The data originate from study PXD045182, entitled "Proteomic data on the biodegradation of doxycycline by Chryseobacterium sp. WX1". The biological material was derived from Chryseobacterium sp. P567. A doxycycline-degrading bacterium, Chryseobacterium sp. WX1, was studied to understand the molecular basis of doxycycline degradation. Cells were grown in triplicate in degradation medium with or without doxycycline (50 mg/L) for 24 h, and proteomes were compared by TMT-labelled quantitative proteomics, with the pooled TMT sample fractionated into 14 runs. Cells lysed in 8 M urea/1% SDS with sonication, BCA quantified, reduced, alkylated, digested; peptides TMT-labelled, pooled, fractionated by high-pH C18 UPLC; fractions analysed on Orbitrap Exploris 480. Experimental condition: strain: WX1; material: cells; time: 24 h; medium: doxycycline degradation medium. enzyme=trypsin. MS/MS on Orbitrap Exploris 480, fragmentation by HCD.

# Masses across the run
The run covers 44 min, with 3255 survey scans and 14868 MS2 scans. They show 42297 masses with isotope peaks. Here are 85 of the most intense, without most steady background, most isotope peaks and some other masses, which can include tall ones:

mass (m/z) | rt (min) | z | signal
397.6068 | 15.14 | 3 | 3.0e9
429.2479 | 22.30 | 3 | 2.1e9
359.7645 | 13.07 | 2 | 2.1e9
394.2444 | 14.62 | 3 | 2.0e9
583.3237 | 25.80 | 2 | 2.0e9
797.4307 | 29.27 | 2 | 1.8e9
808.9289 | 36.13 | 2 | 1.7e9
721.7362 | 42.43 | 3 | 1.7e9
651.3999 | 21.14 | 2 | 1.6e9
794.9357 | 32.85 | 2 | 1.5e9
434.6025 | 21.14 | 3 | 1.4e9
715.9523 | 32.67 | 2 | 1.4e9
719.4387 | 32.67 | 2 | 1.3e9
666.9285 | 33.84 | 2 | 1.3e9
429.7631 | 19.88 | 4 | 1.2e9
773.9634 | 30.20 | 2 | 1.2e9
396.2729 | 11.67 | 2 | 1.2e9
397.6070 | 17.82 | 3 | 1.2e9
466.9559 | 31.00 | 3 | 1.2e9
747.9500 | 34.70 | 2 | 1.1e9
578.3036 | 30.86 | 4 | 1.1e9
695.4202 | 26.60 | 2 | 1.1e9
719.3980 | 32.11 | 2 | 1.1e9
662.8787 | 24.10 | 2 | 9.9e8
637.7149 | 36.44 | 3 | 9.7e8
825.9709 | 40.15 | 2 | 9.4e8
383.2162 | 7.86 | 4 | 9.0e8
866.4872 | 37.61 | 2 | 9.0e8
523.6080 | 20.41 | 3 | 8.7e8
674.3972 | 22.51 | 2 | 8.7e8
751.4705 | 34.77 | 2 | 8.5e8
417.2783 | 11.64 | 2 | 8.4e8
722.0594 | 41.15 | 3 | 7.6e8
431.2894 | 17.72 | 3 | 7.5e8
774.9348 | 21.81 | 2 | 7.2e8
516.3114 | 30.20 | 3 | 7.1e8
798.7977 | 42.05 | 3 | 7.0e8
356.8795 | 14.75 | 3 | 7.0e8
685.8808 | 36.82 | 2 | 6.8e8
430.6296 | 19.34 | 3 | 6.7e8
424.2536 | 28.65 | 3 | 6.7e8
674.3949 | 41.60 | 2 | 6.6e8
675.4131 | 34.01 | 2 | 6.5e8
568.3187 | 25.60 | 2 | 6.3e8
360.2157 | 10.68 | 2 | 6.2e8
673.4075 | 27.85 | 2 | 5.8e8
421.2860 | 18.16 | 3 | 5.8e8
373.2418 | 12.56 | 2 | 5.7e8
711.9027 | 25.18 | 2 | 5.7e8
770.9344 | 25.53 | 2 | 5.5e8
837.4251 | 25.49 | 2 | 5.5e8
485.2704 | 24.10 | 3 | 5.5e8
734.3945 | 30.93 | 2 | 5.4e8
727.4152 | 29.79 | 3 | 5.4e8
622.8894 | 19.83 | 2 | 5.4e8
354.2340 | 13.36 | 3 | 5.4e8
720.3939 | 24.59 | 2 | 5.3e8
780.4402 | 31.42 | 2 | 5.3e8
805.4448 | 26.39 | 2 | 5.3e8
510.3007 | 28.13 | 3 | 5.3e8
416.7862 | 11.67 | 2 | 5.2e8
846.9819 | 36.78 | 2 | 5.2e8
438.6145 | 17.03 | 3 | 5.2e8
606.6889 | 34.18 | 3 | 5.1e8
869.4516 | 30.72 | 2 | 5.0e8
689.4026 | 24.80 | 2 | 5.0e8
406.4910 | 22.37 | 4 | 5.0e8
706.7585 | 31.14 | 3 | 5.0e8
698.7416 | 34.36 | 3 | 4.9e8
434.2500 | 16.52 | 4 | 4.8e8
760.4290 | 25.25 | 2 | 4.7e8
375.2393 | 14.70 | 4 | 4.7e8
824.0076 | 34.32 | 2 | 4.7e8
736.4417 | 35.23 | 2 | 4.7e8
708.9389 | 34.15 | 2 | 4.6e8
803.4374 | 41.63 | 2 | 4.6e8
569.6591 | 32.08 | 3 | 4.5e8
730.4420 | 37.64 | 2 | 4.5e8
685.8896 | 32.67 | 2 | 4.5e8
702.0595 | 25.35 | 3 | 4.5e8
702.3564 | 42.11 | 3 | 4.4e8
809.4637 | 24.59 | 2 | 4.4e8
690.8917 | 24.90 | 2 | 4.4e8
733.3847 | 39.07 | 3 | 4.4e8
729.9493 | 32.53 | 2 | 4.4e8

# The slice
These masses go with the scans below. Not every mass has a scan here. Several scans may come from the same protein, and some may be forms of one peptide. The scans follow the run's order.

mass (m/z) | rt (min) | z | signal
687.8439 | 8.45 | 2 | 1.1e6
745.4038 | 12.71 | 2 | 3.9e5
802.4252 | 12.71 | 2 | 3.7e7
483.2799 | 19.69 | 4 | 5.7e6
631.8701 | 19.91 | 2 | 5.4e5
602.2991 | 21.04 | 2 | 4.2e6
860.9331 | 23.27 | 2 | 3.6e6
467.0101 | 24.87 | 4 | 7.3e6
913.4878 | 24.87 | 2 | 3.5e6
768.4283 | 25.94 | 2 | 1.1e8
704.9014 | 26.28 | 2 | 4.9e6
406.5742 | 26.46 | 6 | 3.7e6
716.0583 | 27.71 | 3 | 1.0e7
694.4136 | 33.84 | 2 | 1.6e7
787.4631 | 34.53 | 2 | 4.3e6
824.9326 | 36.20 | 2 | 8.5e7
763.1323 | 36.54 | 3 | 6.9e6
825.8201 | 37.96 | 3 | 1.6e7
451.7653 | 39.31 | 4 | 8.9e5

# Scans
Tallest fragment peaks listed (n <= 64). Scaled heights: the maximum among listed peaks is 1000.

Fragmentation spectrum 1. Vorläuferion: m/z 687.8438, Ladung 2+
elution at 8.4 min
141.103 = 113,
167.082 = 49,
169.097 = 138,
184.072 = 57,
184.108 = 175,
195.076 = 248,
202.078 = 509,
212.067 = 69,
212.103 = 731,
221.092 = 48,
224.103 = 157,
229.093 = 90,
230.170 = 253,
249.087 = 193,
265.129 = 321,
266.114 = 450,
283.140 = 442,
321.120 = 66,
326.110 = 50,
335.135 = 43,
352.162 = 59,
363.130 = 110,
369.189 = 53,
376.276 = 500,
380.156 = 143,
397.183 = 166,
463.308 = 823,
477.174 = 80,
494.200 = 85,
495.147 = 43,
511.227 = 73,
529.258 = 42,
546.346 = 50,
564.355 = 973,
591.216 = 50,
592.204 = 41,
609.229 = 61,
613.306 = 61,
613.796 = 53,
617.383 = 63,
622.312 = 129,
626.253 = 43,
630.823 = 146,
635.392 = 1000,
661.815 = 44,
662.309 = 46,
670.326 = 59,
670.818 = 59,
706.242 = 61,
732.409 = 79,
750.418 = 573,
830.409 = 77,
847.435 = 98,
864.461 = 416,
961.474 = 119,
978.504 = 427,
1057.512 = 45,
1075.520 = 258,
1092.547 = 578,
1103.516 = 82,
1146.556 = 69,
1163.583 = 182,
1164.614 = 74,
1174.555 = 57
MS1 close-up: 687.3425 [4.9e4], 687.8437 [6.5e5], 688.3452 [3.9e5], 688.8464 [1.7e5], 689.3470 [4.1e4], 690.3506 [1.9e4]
Interpreted peaks: 376.276 [y1] | 463.308 [y2] | 564.355 [y3] | 635.392 [y4] | 750.418 [y5] | 864.461 [y6] | 978.504 [y7] | 1092.547 [y8] | 1163.583 [y9] | 630.823 [y10++] | 212.103 [b2] | 283.140 [b3] | 397.183 [b4] | 511.227 [b5] | 546.346 [y3-H2O] | 617.383 [y4-H2O] | 732.409 [y5-H2O] | 847.435 [y6-NH3] | 961.474 [y7-NH3] | 1075.520 [y8-NH3] | 1146.556 [y9-NH3] | 622.312 [y10-NH3++] | 195.076 [b2-NH3] | 265.129 [b3-H2O] | 266.114 [b3-NH3] | 380.156 [b4-NH3] | 494.200 [b5-NH3] | 184.108 [a2] | 369.189 [a4] | 141.103 [int PA-CO] | 169.097 [int PA] | 229.093 [int NN] | 626.253 [int PANNND] | 230.170 [intact tag]
Possible sequences: {"NPANNNDATSK[+229.1629]": 0.99}
Source protein: T9SS type A sorting domain-containing protein (EU348_15750, A0A411DQD8, Chryseobacterium indologenes)

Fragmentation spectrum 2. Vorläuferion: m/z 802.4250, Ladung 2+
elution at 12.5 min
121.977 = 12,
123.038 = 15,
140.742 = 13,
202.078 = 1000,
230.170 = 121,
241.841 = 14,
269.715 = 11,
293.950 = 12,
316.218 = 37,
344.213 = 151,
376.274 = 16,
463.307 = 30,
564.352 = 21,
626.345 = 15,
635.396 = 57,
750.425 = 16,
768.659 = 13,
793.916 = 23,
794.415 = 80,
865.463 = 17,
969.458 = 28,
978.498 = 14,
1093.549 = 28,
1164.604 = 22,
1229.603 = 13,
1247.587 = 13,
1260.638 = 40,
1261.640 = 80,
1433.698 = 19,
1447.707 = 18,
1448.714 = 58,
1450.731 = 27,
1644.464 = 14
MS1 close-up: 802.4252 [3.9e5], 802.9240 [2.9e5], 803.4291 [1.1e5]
Against scan 1, this peptide measures about 229.16 Da heavier. Shared peaks include scan 1's y1, y2, y3, y4, y5 and y7. Moved by the same mass: that scan's b4 to 626.345.
Interpreted peaks: 376.274 [y1] | 463.307 [y2] | 564.352 [y3] | 635.396 [y4] | 750.425 [y5] | 978.498 [y7] | 1260.638 [y10] | 344.213 [b1] | 626.345 [b4] | 969.458 [b7] | 316.218 [a1] | 793.916 [prec-NH3++] | 230.170 [intact tag]
Possible sequences: {"[+229.1629]-NPANNNDATSK[+229.1629]": 0.99}
Source protein: T9SS type A sorting domain-containing protein (EU348_15750, A0A411DQD8, Chryseobacterium indologenes)

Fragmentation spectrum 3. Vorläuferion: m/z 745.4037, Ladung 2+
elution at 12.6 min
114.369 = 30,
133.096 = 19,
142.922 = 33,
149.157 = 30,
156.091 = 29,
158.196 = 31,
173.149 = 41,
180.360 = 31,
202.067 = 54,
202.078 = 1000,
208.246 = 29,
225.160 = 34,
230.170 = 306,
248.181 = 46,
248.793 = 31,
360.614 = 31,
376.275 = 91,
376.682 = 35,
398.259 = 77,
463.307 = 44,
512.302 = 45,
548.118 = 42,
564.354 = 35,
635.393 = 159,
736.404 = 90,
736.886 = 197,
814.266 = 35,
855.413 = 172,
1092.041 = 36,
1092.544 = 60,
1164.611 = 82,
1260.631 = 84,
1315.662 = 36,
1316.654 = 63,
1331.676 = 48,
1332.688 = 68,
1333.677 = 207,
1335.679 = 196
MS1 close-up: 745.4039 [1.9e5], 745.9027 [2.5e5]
Against scan 2, the neutral mass is about 114.04 Da lighter. The two peak together, so the shorter may have broken off the longer in the ion source. The peaks in common include scan 2's y1, y2, y3 and y4. Moved by the same mass: scan 2's b4 to 512.302 (b3 here), b7 to 855.413 (b6 here).
Interpreted peaks: 376.275 [y1] | 463.307 [y2] | 564.354 [y3] | 635.393 [y4] | 1092.544 [y8] | 398.259 [b2] | 512.302 [b3] | 855.413 [b6] | 736.404 [prec-H2O++] | 736.886 [prec-NH3++] | 230.170 [intact tag]
Possible sequences: {"[+229.1629]-PANNNDATSK[+229.1629]": 0.99}
Source protein: T9SS type A sorting domain-containing protein (EU348_15750, A0A411DQD8, Chryseobacterium indologenes)

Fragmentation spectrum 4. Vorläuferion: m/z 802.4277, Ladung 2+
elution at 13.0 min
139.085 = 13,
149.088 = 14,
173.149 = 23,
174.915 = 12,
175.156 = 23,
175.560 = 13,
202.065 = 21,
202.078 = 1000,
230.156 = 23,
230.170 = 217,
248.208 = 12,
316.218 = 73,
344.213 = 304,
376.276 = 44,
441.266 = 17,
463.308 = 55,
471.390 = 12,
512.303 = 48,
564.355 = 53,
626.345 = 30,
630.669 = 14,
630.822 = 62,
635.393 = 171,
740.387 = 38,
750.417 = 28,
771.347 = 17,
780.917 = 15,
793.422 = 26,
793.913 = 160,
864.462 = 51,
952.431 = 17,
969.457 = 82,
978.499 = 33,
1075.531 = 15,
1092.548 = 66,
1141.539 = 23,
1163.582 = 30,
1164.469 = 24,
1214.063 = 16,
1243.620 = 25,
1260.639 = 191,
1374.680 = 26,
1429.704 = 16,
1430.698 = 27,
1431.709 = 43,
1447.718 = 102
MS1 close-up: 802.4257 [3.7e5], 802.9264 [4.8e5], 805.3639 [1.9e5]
The same precursor as scan 2. Recurring here: scan 2's b7, y1, y2, y3, y4, y5, y7 and y10.
Interpreted peaks: 376.276 [y1] | 463.308 [y2] | 564.355 [y3] | 635.393 [y4] | 750.417 [y5] | 864.462 [y6] | 978.499 [y7] | 1092.548 [y8] | 1163.582 [y9] | 1260.639 [y10] | 630.822 [y10++] | 344.213 [b1] | 441.266 [b2] | 512.303 [b3] | 626.345 [b4] | 740.387 [b5] | 969.457 [b7] | 1141.539 [b9] | 1075.531 [y8-NH3] | 1243.620 [y10-NH3] | 952.431 [b7-NH3] | 316.218 [a1] | 793.422 [prec-H2O++] | 793.913 [prec-NH3++] | 230.170 [intact tag]
Possible sequences: {"[+229.1629]-NPANNNDATSK[+229.1629]": 0.99}
Source protein: T9SS type A sorting domain-containing protein (EU348_15750, A0A411DQD8, Chryseobacterium indologenes)

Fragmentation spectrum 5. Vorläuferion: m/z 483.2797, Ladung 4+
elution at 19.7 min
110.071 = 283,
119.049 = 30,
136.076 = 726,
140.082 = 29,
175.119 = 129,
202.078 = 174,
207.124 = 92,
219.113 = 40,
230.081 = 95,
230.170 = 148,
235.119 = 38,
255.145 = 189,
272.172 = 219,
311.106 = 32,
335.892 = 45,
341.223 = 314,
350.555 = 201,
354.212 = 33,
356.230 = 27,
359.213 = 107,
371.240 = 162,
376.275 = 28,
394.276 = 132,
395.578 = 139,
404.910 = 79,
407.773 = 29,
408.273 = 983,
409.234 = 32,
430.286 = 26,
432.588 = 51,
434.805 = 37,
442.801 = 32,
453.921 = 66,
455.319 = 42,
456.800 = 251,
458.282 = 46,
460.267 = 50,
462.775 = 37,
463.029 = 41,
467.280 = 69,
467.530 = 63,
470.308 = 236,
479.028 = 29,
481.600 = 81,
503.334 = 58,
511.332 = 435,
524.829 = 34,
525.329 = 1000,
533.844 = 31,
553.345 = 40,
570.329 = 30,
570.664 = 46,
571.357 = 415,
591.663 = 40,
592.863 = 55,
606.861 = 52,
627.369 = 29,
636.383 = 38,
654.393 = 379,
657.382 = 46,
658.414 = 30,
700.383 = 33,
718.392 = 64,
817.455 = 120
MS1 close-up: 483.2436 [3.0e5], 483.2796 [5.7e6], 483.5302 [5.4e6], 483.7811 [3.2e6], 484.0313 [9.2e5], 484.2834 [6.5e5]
Interpreted peaks: 175.119 [y1] | 272.172 [y2] | 371.240 [y3] | 470.308 [y4] | 571.357 [y5] | 718.392 [y6] | 359.213 [b1] | 458.282 [b2] | 408.273 [b3++] | 456.800 [b4++] | 525.329 [b5++] | 350.555 [b5+++] | 606.861 [b6++] | 404.910 [b6+++] | 453.921 [b7+++] | 255.145 [y2-NH3] | 354.212 [y3-NH3] | 553.345 [y5-H2O] | 654.393 [y6-CH4SO] | 700.383 [y6-H2O] | 817.455 [y7-CH4SO] | 430.286 [a2] | 467.280 [prec-CH4SO++++] | 479.028 [prec-NH3++++] | 207.124 [int PH-CO] | 235.119 [int PH] | 311.106 [int YM[+15.9949]] | 455.319 [int K[+229.1629]P] | 110.071 [immonium H] | 136.076 [immonium Y] | 230.170 [intact tag] | 467.530 [prec-CH4SO++++ isotope]
Possible sequences: {"[+229.1629]-EVK[+229.1629]PHYM[+15.9949]TVVPR": 0.99}
Source protein: Long-chain fatty acid--CoA ligase (EU348_08450, A0A411DLF2, Chryseobacterium indologenes)

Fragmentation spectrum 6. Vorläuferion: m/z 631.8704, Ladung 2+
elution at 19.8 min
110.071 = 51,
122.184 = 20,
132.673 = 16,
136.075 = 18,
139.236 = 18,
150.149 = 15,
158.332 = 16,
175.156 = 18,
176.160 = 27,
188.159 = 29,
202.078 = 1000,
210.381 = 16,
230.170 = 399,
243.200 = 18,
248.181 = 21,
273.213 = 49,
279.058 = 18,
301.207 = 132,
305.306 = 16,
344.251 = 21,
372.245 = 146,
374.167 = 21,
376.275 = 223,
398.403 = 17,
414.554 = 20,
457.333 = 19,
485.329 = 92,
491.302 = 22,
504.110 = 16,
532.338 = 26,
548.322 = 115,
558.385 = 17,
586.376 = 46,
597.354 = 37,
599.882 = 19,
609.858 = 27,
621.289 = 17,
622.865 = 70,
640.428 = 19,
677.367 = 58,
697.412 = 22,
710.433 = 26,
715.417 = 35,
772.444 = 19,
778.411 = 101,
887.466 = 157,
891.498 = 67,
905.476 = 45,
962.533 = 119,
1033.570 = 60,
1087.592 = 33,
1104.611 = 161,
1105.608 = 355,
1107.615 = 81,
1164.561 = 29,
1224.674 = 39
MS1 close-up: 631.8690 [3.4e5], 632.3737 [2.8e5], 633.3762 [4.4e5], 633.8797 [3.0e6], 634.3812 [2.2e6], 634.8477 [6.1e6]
Interpreted peaks: 376.275 [y1] | 491.302 [y2] | 548.322 [y3] | 677.367 [y4] | 778.411 [y5] | 891.498 [y6] | 962.533 [y7] | 301.207 [b1] | 372.245 [b2] | 485.329 [b3] | 586.376 [b4] | 715.417 [b5] | 772.444 [b6] | 887.466 [b7] | 697.412 [b5-H2O] | 273.213 [a1] | 344.251 [a2] | 457.333 [a3] | 622.865 [prec-H2O++] | 230.170 [intact tag]
Possible sequences: {"[+229.1629]-AALTEGDK[+229.1629]": 0.99}
Source protein: Glycosidase (EG352_16030, A0AAD0YXK5, Chryseobacterium indologenes)

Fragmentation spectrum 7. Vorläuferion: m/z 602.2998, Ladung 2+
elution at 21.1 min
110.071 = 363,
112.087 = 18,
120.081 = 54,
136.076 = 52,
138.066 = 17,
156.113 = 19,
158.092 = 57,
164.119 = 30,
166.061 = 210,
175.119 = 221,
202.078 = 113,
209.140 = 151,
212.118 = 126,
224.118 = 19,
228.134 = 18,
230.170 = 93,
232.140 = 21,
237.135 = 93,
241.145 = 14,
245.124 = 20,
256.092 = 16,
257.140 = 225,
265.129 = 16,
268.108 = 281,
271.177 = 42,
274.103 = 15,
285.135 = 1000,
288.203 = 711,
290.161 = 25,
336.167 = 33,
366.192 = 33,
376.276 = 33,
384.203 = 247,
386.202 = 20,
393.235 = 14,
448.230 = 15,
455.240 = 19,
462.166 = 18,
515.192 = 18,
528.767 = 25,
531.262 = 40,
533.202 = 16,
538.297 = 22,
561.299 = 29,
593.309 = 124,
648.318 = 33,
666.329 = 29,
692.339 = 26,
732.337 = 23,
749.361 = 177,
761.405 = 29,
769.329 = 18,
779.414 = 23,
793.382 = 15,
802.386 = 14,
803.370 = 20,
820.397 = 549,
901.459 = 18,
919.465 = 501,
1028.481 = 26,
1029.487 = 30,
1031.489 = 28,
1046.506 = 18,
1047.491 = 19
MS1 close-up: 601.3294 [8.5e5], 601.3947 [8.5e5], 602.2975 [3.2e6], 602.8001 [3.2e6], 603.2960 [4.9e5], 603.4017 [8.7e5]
Interpreted peaks: 175.119 [y1] | 288.203 [y2] | 561.299 [y5] | 692.339 [y6] | 749.361 [y7] | 820.397 [y8] | 919.465 [y9] | 528.767 [y10++] | 285.135 [b2] | 384.203 [b3] | 455.240 [b4] | 1029.487 [b10] | 158.092 [y1-NH3] | 271.177 [y2-NH3] | 386.202 [y3-NH3] | 732.337 [y7-NH3] | 802.386 [y8-H2O] | 803.370 [y8-NH3] | 901.459 [y9-H2O] | 366.192 [b3-H2O] | 257.140 [a2] | 209.140 [int HV-CO] | 228.134 [int VAG] | 237.135 [int HV] | 256.092 [int GTD-H2O] | 274.103 [int GTD] | 110.071 [immonium H] | 112.087 [immonium R-NH3] | 120.081 [immonium F]
Possible sequences: {"FHVAGMGTDIR": 0.90, "FHVAGMGTDLR": 0.10}
Source protein: DUF4421 domain-containing protein (EU348_14185, A0A411DPH8, Chryseobacterium indologenes)

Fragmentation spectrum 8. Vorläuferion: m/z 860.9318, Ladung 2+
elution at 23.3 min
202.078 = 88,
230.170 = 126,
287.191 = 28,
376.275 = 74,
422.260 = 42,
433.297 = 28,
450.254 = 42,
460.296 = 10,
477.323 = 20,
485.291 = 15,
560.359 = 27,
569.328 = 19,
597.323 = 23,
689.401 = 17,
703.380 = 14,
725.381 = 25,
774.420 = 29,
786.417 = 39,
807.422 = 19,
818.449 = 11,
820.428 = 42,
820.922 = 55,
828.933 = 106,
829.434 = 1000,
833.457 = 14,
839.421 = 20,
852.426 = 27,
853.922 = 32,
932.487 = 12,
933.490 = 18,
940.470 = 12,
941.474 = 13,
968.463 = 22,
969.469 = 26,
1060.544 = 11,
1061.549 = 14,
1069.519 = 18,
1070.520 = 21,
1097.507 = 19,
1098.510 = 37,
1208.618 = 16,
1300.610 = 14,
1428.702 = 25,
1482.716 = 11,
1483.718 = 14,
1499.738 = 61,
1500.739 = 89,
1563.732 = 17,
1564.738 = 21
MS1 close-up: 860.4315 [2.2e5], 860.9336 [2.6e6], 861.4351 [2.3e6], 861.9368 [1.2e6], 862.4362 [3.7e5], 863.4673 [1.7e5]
Interpreted peaks: 376.275 [y1] | 477.323 [y2] | 287.191 [b1] | 450.254 [b2] | 597.323 [b3] | 725.381 [b4] | 839.421 [b5] | 968.463 [b6] | 1097.507 [b7] | 460.296 [y2-NH3] | 560.359 [y3-CH4SO] | 689.401 [y4-CH4SO] | 818.449 [y5-CH4SO] | 932.487 [y6-CH4SO] | 1060.544 [y7-CH4SO] | 422.260 [a2] | 569.328 [a3] | 940.470 [a6] | 1069.519 [a7] | 828.933 [prec-CH4SO++] | 852.426 [prec-NH3++] | 230.170 [intact tag] | 941.474 [a6 isotope] | 969.469 [b6 isotope] | 1061.549 [y7-CH4SO isotope] | 1070.520 [a7 isotope]
Possible sequences: {"[+229.1629]-GYFQNEEM[+15.9949]TK[+229.1629]": 0.90}
Source protein: a variant or close relative of Long-chain fatty acid--CoA ligase (EU348_08450, A0A411DLF2, Chryseobacterium indologenes)

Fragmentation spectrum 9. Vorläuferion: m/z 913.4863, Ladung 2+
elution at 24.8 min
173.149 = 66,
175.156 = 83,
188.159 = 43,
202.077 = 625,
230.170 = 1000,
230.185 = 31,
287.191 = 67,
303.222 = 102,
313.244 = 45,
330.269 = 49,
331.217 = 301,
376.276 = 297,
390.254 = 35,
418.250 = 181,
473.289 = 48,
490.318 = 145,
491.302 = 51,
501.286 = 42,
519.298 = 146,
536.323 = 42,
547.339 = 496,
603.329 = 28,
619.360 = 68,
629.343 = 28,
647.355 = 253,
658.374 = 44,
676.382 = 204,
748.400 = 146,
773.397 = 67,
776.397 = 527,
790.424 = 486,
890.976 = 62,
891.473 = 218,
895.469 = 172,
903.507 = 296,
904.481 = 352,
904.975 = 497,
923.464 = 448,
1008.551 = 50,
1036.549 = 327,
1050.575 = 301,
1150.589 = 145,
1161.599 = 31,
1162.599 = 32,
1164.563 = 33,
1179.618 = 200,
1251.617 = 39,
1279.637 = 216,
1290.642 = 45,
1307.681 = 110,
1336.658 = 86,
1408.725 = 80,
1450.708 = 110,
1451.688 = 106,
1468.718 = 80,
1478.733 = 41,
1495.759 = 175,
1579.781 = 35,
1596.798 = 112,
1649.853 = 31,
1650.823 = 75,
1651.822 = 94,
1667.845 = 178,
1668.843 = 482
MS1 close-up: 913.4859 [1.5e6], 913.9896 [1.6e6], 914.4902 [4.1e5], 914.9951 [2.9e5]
Interpreted peaks: 376.276 [y1] | 490.318 [y2] | 547.339 [y3] | 676.382 [y4] | 790.424 [y5] | 903.507 [y6] | 1050.575 [y7] | 1179.618 [y8] | 1307.681 [y9] | 1408.725 [y10] | 1495.759 [y11] | 331.217 [b1] | 418.250 [b2] | 519.298 [b3] | 647.355 [b4] | 776.397 [b5] | 923.464 [b6] | 1036.549 [b7] | 1150.589 [b8] | 1279.637 [b9] | 1336.658 [b10] | 1450.708 [b11] | 473.289 [y2-NH3] | 658.374 [y4-H2O] | 773.397 [y5-NH3] | 1161.599 [y8-H2O] | 1162.599 [y8-NH3] | 1290.642 [y9-NH3] | 1478.733 [y11-NH3] | 501.286 [b3-H2O] | 629.343 [b4-H2O] | 303.222 [a1] | 390.254 [a2] | 491.302 [a3] | 619.360 [a4] | 748.400 [a5] | 895.469 [a6] | 1008.551 [a7] | 904.481 [prec-H2O++] | 904.975 [prec-NH3++] | 230.170 [intact tag]
Possible sequences: {"[+229.1629]-TSTQEFINEGNK[+229.1629]": 0.99}
Source protein: Long-chain fatty acid--CoA ligase (EU348_08450, A0A411DLF2, Chryseobacterium indologenes)

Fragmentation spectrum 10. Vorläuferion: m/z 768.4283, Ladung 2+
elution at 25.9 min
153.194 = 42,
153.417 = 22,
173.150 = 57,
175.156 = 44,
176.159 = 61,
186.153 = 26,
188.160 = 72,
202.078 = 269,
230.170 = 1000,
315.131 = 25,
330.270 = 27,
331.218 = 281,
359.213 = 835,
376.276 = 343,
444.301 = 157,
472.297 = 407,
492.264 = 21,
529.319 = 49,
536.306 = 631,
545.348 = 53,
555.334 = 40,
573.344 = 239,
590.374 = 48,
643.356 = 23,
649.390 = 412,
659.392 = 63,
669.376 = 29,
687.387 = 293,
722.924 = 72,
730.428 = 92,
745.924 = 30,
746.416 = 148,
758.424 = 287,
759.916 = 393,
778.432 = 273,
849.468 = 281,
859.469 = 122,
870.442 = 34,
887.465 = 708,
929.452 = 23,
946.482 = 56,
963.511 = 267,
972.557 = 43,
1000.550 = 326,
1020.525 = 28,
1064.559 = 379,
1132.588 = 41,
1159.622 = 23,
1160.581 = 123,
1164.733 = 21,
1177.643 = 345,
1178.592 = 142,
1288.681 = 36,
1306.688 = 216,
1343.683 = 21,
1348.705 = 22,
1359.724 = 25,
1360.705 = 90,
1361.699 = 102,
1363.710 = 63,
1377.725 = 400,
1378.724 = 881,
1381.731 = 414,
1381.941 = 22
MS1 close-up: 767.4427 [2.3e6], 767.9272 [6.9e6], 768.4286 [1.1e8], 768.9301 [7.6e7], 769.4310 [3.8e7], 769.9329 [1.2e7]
Interpreted peaks: 376.276 [y1] | 536.306 [y2] | 649.390 [y3] | 778.432 [y4] | 849.468 [y5] | 963.511 [y6] | 1064.559 [y7] | 1177.643 [y8] | 359.213 [b1] | 472.297 [b2] | 573.344 [b3] | 687.387 [b4] | 758.424 [b5] | 887.465 [b6] | 1000.550 [b7] | 1160.581 [b8] | 946.482 [y6-NH3] | 555.334 [b3-H2O] | 669.376 [b4-H2O] | 870.442 [b6-NH3] | 331.218 [a1] | 444.301 [a2] | 545.348 [a3] | 659.392 [a4] | 730.428 [a5] | 859.469 [a6] | 972.557 [a7] | 1132.588 [a8] | 759.916 [prec-NH3++] | 315.131 [int NAE] | 230.170 [intact tag]
Possible sequences: {"[+229.1629]-ELTNAEIC[+57.0215]K[+229.1629]": 0.99}
Source protein: SPOR domain-containing protein (EU348_18215, A0A411DRM5, Chryseobacterium indologenes)

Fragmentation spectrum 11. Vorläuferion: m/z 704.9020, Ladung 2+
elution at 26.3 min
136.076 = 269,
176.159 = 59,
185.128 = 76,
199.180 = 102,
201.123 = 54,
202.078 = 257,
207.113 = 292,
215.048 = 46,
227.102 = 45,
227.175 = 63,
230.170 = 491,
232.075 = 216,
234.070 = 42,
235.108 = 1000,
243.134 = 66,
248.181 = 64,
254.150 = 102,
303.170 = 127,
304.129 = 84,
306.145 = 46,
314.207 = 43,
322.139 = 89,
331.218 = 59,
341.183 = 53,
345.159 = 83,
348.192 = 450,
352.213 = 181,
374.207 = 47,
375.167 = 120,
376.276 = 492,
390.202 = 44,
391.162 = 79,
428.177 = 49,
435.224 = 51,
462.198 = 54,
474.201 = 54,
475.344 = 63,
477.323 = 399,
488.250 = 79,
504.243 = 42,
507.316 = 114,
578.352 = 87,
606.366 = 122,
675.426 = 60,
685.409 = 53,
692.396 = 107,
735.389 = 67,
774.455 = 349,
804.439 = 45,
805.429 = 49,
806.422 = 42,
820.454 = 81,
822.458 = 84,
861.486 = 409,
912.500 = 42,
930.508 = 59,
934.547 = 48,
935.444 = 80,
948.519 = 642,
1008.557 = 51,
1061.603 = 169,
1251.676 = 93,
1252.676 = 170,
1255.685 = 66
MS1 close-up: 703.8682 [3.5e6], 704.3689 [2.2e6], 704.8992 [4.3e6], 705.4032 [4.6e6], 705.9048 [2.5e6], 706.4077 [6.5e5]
Interpreted peaks: 376.276 [y1] | 477.323 [y2] | 606.366 [y3] | 774.455 [y5] | 861.486 [y6] | 948.519 [y7] | 1061.603 [y8] | 235.108 [b2] | 348.192 [b3] | 685.409 [y4-H2O] | 930.508 [y7-H2O] | 207.113 [a2] | 185.128 [int AL] | 199.180 [int LL-CO] | 201.123 [int LS] | 227.102 [int PE] | 227.175 [int LL] | 314.207 [int LLS] | 136.076 [immonium Y] | 230.170 [intact tag]
Possible sequences: {"YALLSSAPETK[+229.1629]": 0.90}
Source protein: Methionine--tRNA ligase (metG, A0A411DLZ0, Chryseobacterium indologenes)

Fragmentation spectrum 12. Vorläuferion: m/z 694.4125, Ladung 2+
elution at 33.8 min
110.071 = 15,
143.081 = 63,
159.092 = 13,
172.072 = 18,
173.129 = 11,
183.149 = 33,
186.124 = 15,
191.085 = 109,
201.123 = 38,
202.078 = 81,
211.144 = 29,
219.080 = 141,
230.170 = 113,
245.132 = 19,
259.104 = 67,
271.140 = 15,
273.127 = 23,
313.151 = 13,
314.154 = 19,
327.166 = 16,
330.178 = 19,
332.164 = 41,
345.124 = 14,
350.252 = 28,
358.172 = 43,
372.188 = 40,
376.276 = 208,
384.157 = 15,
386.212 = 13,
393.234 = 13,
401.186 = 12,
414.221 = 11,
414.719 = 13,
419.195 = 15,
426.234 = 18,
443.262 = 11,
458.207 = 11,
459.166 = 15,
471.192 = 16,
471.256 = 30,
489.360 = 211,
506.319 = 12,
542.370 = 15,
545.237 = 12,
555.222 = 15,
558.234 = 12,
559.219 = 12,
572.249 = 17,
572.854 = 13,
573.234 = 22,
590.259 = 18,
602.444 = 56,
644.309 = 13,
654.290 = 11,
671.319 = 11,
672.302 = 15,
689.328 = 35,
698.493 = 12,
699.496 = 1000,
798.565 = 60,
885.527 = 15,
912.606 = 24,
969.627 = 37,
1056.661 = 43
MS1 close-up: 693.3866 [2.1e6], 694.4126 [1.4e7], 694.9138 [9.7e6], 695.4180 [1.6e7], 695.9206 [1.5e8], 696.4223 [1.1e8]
Interpreted peaks: 376.276 [y1] | 489.360 [y2] | 602.444 [y3] | 699.496 [y4] | 798.565 [y5] | 912.606 [y6] | 969.627 [y7] | 1056.661 [y8] | 219.080 [b2] | 332.164 [b3] | 419.195 [b4] | 590.259 [b6] | 689.328 [b7] | 314.154 [b3-H2O] | 401.186 [b4-H2O] | 458.207 [b5-H2O] | 572.249 [b6-H2O] | 573.234 [b6-NH3] | 671.319 [b7-H2O] | 672.302 [b7-NH3] | 191.085 [a2] | 172.072 [int GN] | 173.129 [int LS-CO] | 183.149 [int PI-CO] | 201.123 [int LS] | 211.144 [int PI] | 245.132 [int ML] | 259.104 [int SGN] | 271.140 [int GNV] | 358.172 [int SGNV] | 372.188 [int LSGN] | 230.170 [intact tag]
Possible sequences: {"SMLSGNVPILK[+229.1629]": 0.99}
Source protein: Methionine--tRNA ligase (metG, A0A411DLZ0, Chryseobacterium indologenes)

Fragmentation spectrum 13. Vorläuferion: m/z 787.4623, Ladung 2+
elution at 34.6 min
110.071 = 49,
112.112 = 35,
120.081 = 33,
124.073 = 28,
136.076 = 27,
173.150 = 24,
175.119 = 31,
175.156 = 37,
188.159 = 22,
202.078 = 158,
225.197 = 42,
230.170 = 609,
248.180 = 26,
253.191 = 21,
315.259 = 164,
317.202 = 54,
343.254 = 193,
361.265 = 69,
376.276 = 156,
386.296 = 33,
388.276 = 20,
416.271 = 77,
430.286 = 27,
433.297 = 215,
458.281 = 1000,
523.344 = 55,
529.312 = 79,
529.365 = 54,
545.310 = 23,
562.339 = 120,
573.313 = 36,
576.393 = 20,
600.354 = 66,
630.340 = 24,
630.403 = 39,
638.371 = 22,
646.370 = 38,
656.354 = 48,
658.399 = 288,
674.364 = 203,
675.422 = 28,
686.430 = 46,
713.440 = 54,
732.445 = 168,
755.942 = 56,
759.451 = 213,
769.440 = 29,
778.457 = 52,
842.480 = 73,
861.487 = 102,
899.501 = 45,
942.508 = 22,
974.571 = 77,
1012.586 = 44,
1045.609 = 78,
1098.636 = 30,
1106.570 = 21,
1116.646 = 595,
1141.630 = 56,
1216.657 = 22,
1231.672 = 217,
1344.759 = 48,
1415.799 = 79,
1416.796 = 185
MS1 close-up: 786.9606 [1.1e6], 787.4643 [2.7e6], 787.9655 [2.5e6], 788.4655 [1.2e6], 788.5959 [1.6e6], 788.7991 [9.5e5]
Interpreted peaks: 376.276 [y1] | 433.297 [y2] | 562.339 [y3] | 675.422 [y4] | 732.445 [y5] | 861.487 [y6] | 974.571 [y7] | 1045.609 [y8] | 1116.646 [y9] | 1231.672 [y10] | 343.254 [b1] | 458.281 [b2] | 600.354 [b4] | 713.440 [b5] | 842.480 [b6] | 899.501 [b7] | 1012.586 [b8] | 1141.630 [b9] | 416.271 [y2-NH3] | 545.310 [y3-NH3] | 658.399 [y4-NH3] | 1098.636 [y9-H2O] | 315.259 [a1] | 430.286 [a2] | 778.457 [prec-H2O++] | 230.170 [intact tag]
Possible sequences: {"[+229.1629]-IN[+0.9840]AALEGIEGK[+229.1629]": 0.99}
Source protein: SPOR domain-containing protein (EU348_18215, A0A411DRM5, Chryseobacterium indologenes)

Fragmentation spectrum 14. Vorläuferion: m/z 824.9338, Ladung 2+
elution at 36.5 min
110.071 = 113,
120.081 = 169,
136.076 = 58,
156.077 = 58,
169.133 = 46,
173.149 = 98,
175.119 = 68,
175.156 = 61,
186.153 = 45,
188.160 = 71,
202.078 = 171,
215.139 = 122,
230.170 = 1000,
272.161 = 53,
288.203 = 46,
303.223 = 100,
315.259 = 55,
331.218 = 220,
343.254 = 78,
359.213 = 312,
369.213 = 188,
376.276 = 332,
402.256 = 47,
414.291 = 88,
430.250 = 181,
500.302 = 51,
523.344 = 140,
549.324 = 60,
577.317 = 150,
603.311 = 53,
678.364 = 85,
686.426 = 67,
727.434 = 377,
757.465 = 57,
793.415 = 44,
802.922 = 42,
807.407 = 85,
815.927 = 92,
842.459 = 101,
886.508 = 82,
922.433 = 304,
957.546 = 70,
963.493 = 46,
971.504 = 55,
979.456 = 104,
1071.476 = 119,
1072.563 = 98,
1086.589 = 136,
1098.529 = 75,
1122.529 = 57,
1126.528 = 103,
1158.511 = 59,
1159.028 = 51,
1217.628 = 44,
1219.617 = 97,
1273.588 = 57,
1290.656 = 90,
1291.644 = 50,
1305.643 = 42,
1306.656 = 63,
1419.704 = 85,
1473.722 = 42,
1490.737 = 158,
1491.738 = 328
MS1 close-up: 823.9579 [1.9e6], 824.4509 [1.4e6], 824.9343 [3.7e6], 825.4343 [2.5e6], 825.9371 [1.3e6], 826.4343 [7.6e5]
Interpreted peaks: 376.276 [y1] | 523.344 [y2] | 727.434 [y4] | 842.459 [y5] | 971.504 [y6] | 1219.617 [y8] | 1290.656 [y9] | 359.213 [b1] | 430.250 [b2] | 577.317 [b3] | 678.364 [b4] | 807.407 [b5] | 922.433 [b6] | 979.456 [b7] | 1126.528 [b8] | 1273.588 [b9] | 331.218 [a1] | 402.256 [a2] | 549.324 [a3] | 1098.529 [a8] | 815.927 [prec-H2O++] | 120.081 [immonium F] | 230.170 [intact tag]
Possible sequences: {"[+229.1629]-EAFTEDGFFK[+229.1629]": 0.99}
Source protein: Long-chain fatty acid--CoA ligase (EU348_08450, A0A411DLF2, Chryseobacterium indologenes)

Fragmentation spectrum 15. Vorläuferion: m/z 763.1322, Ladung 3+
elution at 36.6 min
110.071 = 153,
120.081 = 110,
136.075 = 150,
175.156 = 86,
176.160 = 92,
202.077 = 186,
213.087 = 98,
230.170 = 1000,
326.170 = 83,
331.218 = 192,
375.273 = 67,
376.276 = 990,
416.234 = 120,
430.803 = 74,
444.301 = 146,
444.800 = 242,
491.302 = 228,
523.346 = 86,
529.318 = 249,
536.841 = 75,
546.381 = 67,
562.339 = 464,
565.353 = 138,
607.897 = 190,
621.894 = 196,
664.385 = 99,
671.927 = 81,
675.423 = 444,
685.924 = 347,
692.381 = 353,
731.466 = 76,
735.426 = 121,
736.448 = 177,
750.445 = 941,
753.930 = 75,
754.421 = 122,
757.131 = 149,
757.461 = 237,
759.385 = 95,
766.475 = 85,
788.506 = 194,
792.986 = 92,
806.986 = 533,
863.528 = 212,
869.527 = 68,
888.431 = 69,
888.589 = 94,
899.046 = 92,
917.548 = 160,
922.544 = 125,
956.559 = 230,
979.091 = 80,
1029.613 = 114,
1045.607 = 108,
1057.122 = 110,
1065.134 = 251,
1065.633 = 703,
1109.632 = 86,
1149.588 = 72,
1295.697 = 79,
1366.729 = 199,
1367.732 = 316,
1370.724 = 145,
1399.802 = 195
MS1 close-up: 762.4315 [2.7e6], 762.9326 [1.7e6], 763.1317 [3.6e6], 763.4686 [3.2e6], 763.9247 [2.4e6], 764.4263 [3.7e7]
Interpreted peaks: 376.276 [y1] | 491.302 [y2] | 562.339 [y3] | 675.423 [y4] | 788.506 [y5] | 917.548 [y6] | 1045.607 [y7] | 1399.802 [y11] | 922.544 [y13++] | 979.091 [y14++] | 331.218 [b1] | 444.301 [b2] | 888.589 [b4] | 444.800 [b4++] | 536.841 [b6++] | 565.353 [b7++] | 621.894 [b8++] | 685.924 [b9++] | 750.445 [b10++] | 806.986 [b11++] | 863.528 [b12++] | 899.046 [b13++] | 956.559 [b14++] | 757.131 [prec-H2O+++] | 757.461 [prec-NH3+++] | 230.170 [intact tag]
Possible sequences: {"[+229.1629]-TISK[+229.1629]PSGLQEIIADK[+229.1629]": 0.99}
Source protein: Long-chain fatty acid--CoA ligase (EU348_08450, A0A411DLF2, Chryseobacterium indologenes)

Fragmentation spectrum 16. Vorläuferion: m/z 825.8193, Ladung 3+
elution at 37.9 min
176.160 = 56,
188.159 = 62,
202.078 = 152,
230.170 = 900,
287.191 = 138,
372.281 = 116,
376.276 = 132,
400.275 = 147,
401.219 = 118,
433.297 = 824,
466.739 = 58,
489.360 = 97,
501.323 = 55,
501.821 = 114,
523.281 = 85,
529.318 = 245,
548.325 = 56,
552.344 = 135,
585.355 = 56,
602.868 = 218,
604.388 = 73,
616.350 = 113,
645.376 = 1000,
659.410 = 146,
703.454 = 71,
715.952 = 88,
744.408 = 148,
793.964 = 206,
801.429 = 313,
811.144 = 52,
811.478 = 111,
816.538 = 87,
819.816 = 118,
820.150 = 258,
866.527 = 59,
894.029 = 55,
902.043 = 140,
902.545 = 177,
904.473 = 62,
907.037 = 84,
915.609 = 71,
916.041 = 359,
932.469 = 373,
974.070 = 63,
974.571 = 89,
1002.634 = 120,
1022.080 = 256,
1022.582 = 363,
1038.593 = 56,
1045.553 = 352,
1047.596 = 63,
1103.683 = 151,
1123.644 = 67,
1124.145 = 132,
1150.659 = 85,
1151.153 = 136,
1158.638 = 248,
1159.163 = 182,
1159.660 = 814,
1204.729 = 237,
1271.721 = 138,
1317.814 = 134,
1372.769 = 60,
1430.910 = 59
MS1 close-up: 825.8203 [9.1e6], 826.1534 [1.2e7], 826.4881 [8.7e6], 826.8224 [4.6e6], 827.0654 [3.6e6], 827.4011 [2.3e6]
Interpreted peaks: 376.276 [y1] | 433.297 [y2] | 548.325 [y3] | 645.376 [y4] | 1002.634 [y5] | 501.821 [y5++] | 1103.683 [y6] | 552.344 [y6++] | 1204.729 [y7] | 602.868 [y7++] | 1317.814 [y8] | 659.410 [y8++] | 1430.910 [y9] | 715.952 [y9++] | 866.527 [y12++] | 974.070 [y14++] | 1038.593 [y15++] | 287.191 [b1] | 400.275 [b2] | 529.318 [b3] | 616.350 [b4] | 744.408 [b5] | 801.429 [b6] | 932.469 [b7] | 1045.553 [b8] | 1158.638 [b9] | 1271.721 [b10] | 1372.769 [b11] | 916.041 [b13++] | 1022.080 [b15++] | 907.037 [b13-H2O++] | 372.281 [a2] | 501.323 [a3] | 904.473 [a7] | 819.816 [prec-H2O+++] | 820.150 [prec-NH3+++] | 230.170 [intact tag] | 974.571 [y14++ isotope] | 1022.582 [b15++ isotope]
Possible sequences: {"[+229.1629]-GIESQGMLLLTTK[+229.1629]PDGK[+229.1629]": 0.99}
Source protein: Methionine--tRNA ligase (metG, A0A411DLZ0, Chryseobacterium indologenes)

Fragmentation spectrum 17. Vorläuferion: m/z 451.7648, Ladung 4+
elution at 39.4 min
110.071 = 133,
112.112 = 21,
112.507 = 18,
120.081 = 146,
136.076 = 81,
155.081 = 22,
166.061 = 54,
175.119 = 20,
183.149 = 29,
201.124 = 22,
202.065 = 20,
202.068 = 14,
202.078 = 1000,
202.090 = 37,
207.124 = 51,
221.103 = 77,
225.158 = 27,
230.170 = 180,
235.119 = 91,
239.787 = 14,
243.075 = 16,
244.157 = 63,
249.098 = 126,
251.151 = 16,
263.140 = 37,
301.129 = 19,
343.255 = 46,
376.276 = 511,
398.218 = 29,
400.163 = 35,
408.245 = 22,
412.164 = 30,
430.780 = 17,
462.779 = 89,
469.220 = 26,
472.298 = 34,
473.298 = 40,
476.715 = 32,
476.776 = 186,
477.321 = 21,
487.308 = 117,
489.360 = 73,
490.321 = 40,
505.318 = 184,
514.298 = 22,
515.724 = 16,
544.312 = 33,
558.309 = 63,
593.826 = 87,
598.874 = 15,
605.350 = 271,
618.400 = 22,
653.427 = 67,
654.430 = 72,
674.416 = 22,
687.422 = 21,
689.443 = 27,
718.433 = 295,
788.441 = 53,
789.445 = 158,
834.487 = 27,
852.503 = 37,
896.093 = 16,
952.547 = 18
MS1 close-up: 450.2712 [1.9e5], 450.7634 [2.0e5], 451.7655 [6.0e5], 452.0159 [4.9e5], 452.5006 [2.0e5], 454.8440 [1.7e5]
Interpreted peaks: 376.276 [y1] | 505.318 [y2] | 618.400 [y3] | 689.443 [y4] | 852.503 [y5] | 343.255 [b1] | 490.321 [b2] | 605.350 [b3] | 718.433 [b4] | 952.547 [b6] | 476.776 [b6++] | 558.309 [b7++] | 593.826 [b8++] | 487.308 [y2-H2O] | 244.157 [y2-H2O++] | 834.487 [y5-H2O] | 207.124 [int PH-CO] | 235.119 [int PH] | 301.129 [int HY] | 469.220 [int PHYA] | 110.071 [immonium H] | 120.081 [immonium F] | 136.076 [immonium Y] | 230.170 [intact tag]
Possible sequences: {"[+229.1629]-LFDIPHYALEK[+229.1629]": 0.99}
Source protein: Long-chain fatty acid--CoA ligase (EU348_08450, A0A411DLF2, Chryseobacterium indologenes)

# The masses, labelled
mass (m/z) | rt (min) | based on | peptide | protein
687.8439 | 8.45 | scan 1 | NPANNNDATSK[+229.1629] | T9SS type A sorting domain-containing protein (A0A411DQD8)
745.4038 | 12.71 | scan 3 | [+229.1629]-PANNNDATSK[+229.1629] | T9SS type A sorting domain-containing protein (A0A411DQD8)
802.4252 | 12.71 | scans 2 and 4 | [+229.1629]-NPANNNDATSK[+229.1629] | T9SS type A sorting domain-containing protein (A0A411DQD8)
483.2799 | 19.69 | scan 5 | [+229.1629]-EVK[+229.1629]PHYM[+15.9949]TVVPR | Long-chain fatty acid--CoA ligase (A0A411DLF2)
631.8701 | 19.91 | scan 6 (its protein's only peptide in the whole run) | [+229.1629]-AALTEGDK[+229.1629] | Glycosidase (A0AAD0YXK5) (rests on one peptide)
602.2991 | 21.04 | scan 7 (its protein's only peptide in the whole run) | FHVAGMGTDIR | DUF4421 domain-containing protein (A0A411DPH8) (rests on one peptide)
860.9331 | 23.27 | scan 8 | [+229.1629]-GYFQNEEM[+15.9949]TK[+229.1629] | a variant or close relative of Long-chain fatty acid--CoA ligase (A0A411DLF2)
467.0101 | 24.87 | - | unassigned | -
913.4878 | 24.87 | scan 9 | [+229.1629]-TSTQEFINEGNK[+229.1629] | Long-chain fatty acid--CoA ligase (A0A411DLF2)
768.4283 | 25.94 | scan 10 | [+229.1629]-ELTNAEIC[+57.0215]K[+229.1629] | SPOR domain-containing protein (A0A411DRM5)
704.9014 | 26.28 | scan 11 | YALLSSAPETK[+229.1629] | metG
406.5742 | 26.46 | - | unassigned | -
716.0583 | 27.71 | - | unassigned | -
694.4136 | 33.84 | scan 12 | SMLSGNVPILK[+229.1629] | metG
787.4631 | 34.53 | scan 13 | [+229.1629]-IN[+0.9840]AALEGIEGK[+229.1629] | SPOR domain-containing protein (A0A411DRM5)
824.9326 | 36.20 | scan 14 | [+229.1629]-EAFTEDGFFK[+229.1629] | Long-chain fatty acid--CoA ligase (A0A411DLF2)
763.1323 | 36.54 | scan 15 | [+229.1629]-TISK[+229.1629]PSGLQEIIADK[+229.1629] | Long-chain fatty acid--CoA ligase (A0A411DLF2)
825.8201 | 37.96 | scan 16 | [+229.1629]-GIESQGMLLLTTK[+229.1629]PDGK[+229.1629] | metG
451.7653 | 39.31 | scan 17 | [+229.1629]-LFDIPHYALEK[+229.1629] | Long-chain fatty acid--CoA ligase (A0A411DLF2)

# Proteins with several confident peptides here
- Scans 1, 2, 3 and 4: 2 peptides of T9SS type A sorting domain-containing protein (EU348_15750, A0A411DQD8, Chryseobacterium indologenes). These scans cover residues 324-334 of its 986 residues.
- Scans 5, 8, 9, 14, 15 and 17: 6 peptides of Long-chain fatty acid--CoA ligase (EU348_08450, A0A411DLF2, Chryseobacterium indologenes) or of its close relatives.
- Scans 10 and 13: 2 peptides of SPOR domain-containing protein (EU348_18215, A0A411DRM5, Chryseobacterium indologenes). These scans cover residues 43-53 and 90-98 of its 185 residues.
- Scans 11, 12 and 16: 3 peptides of Methionine--tRNA ligase (metG, A0A411DLZ0, Chryseobacterium indologenes). These scans cover residues 174-184, 360-370 and 644-660 of its 678 residues.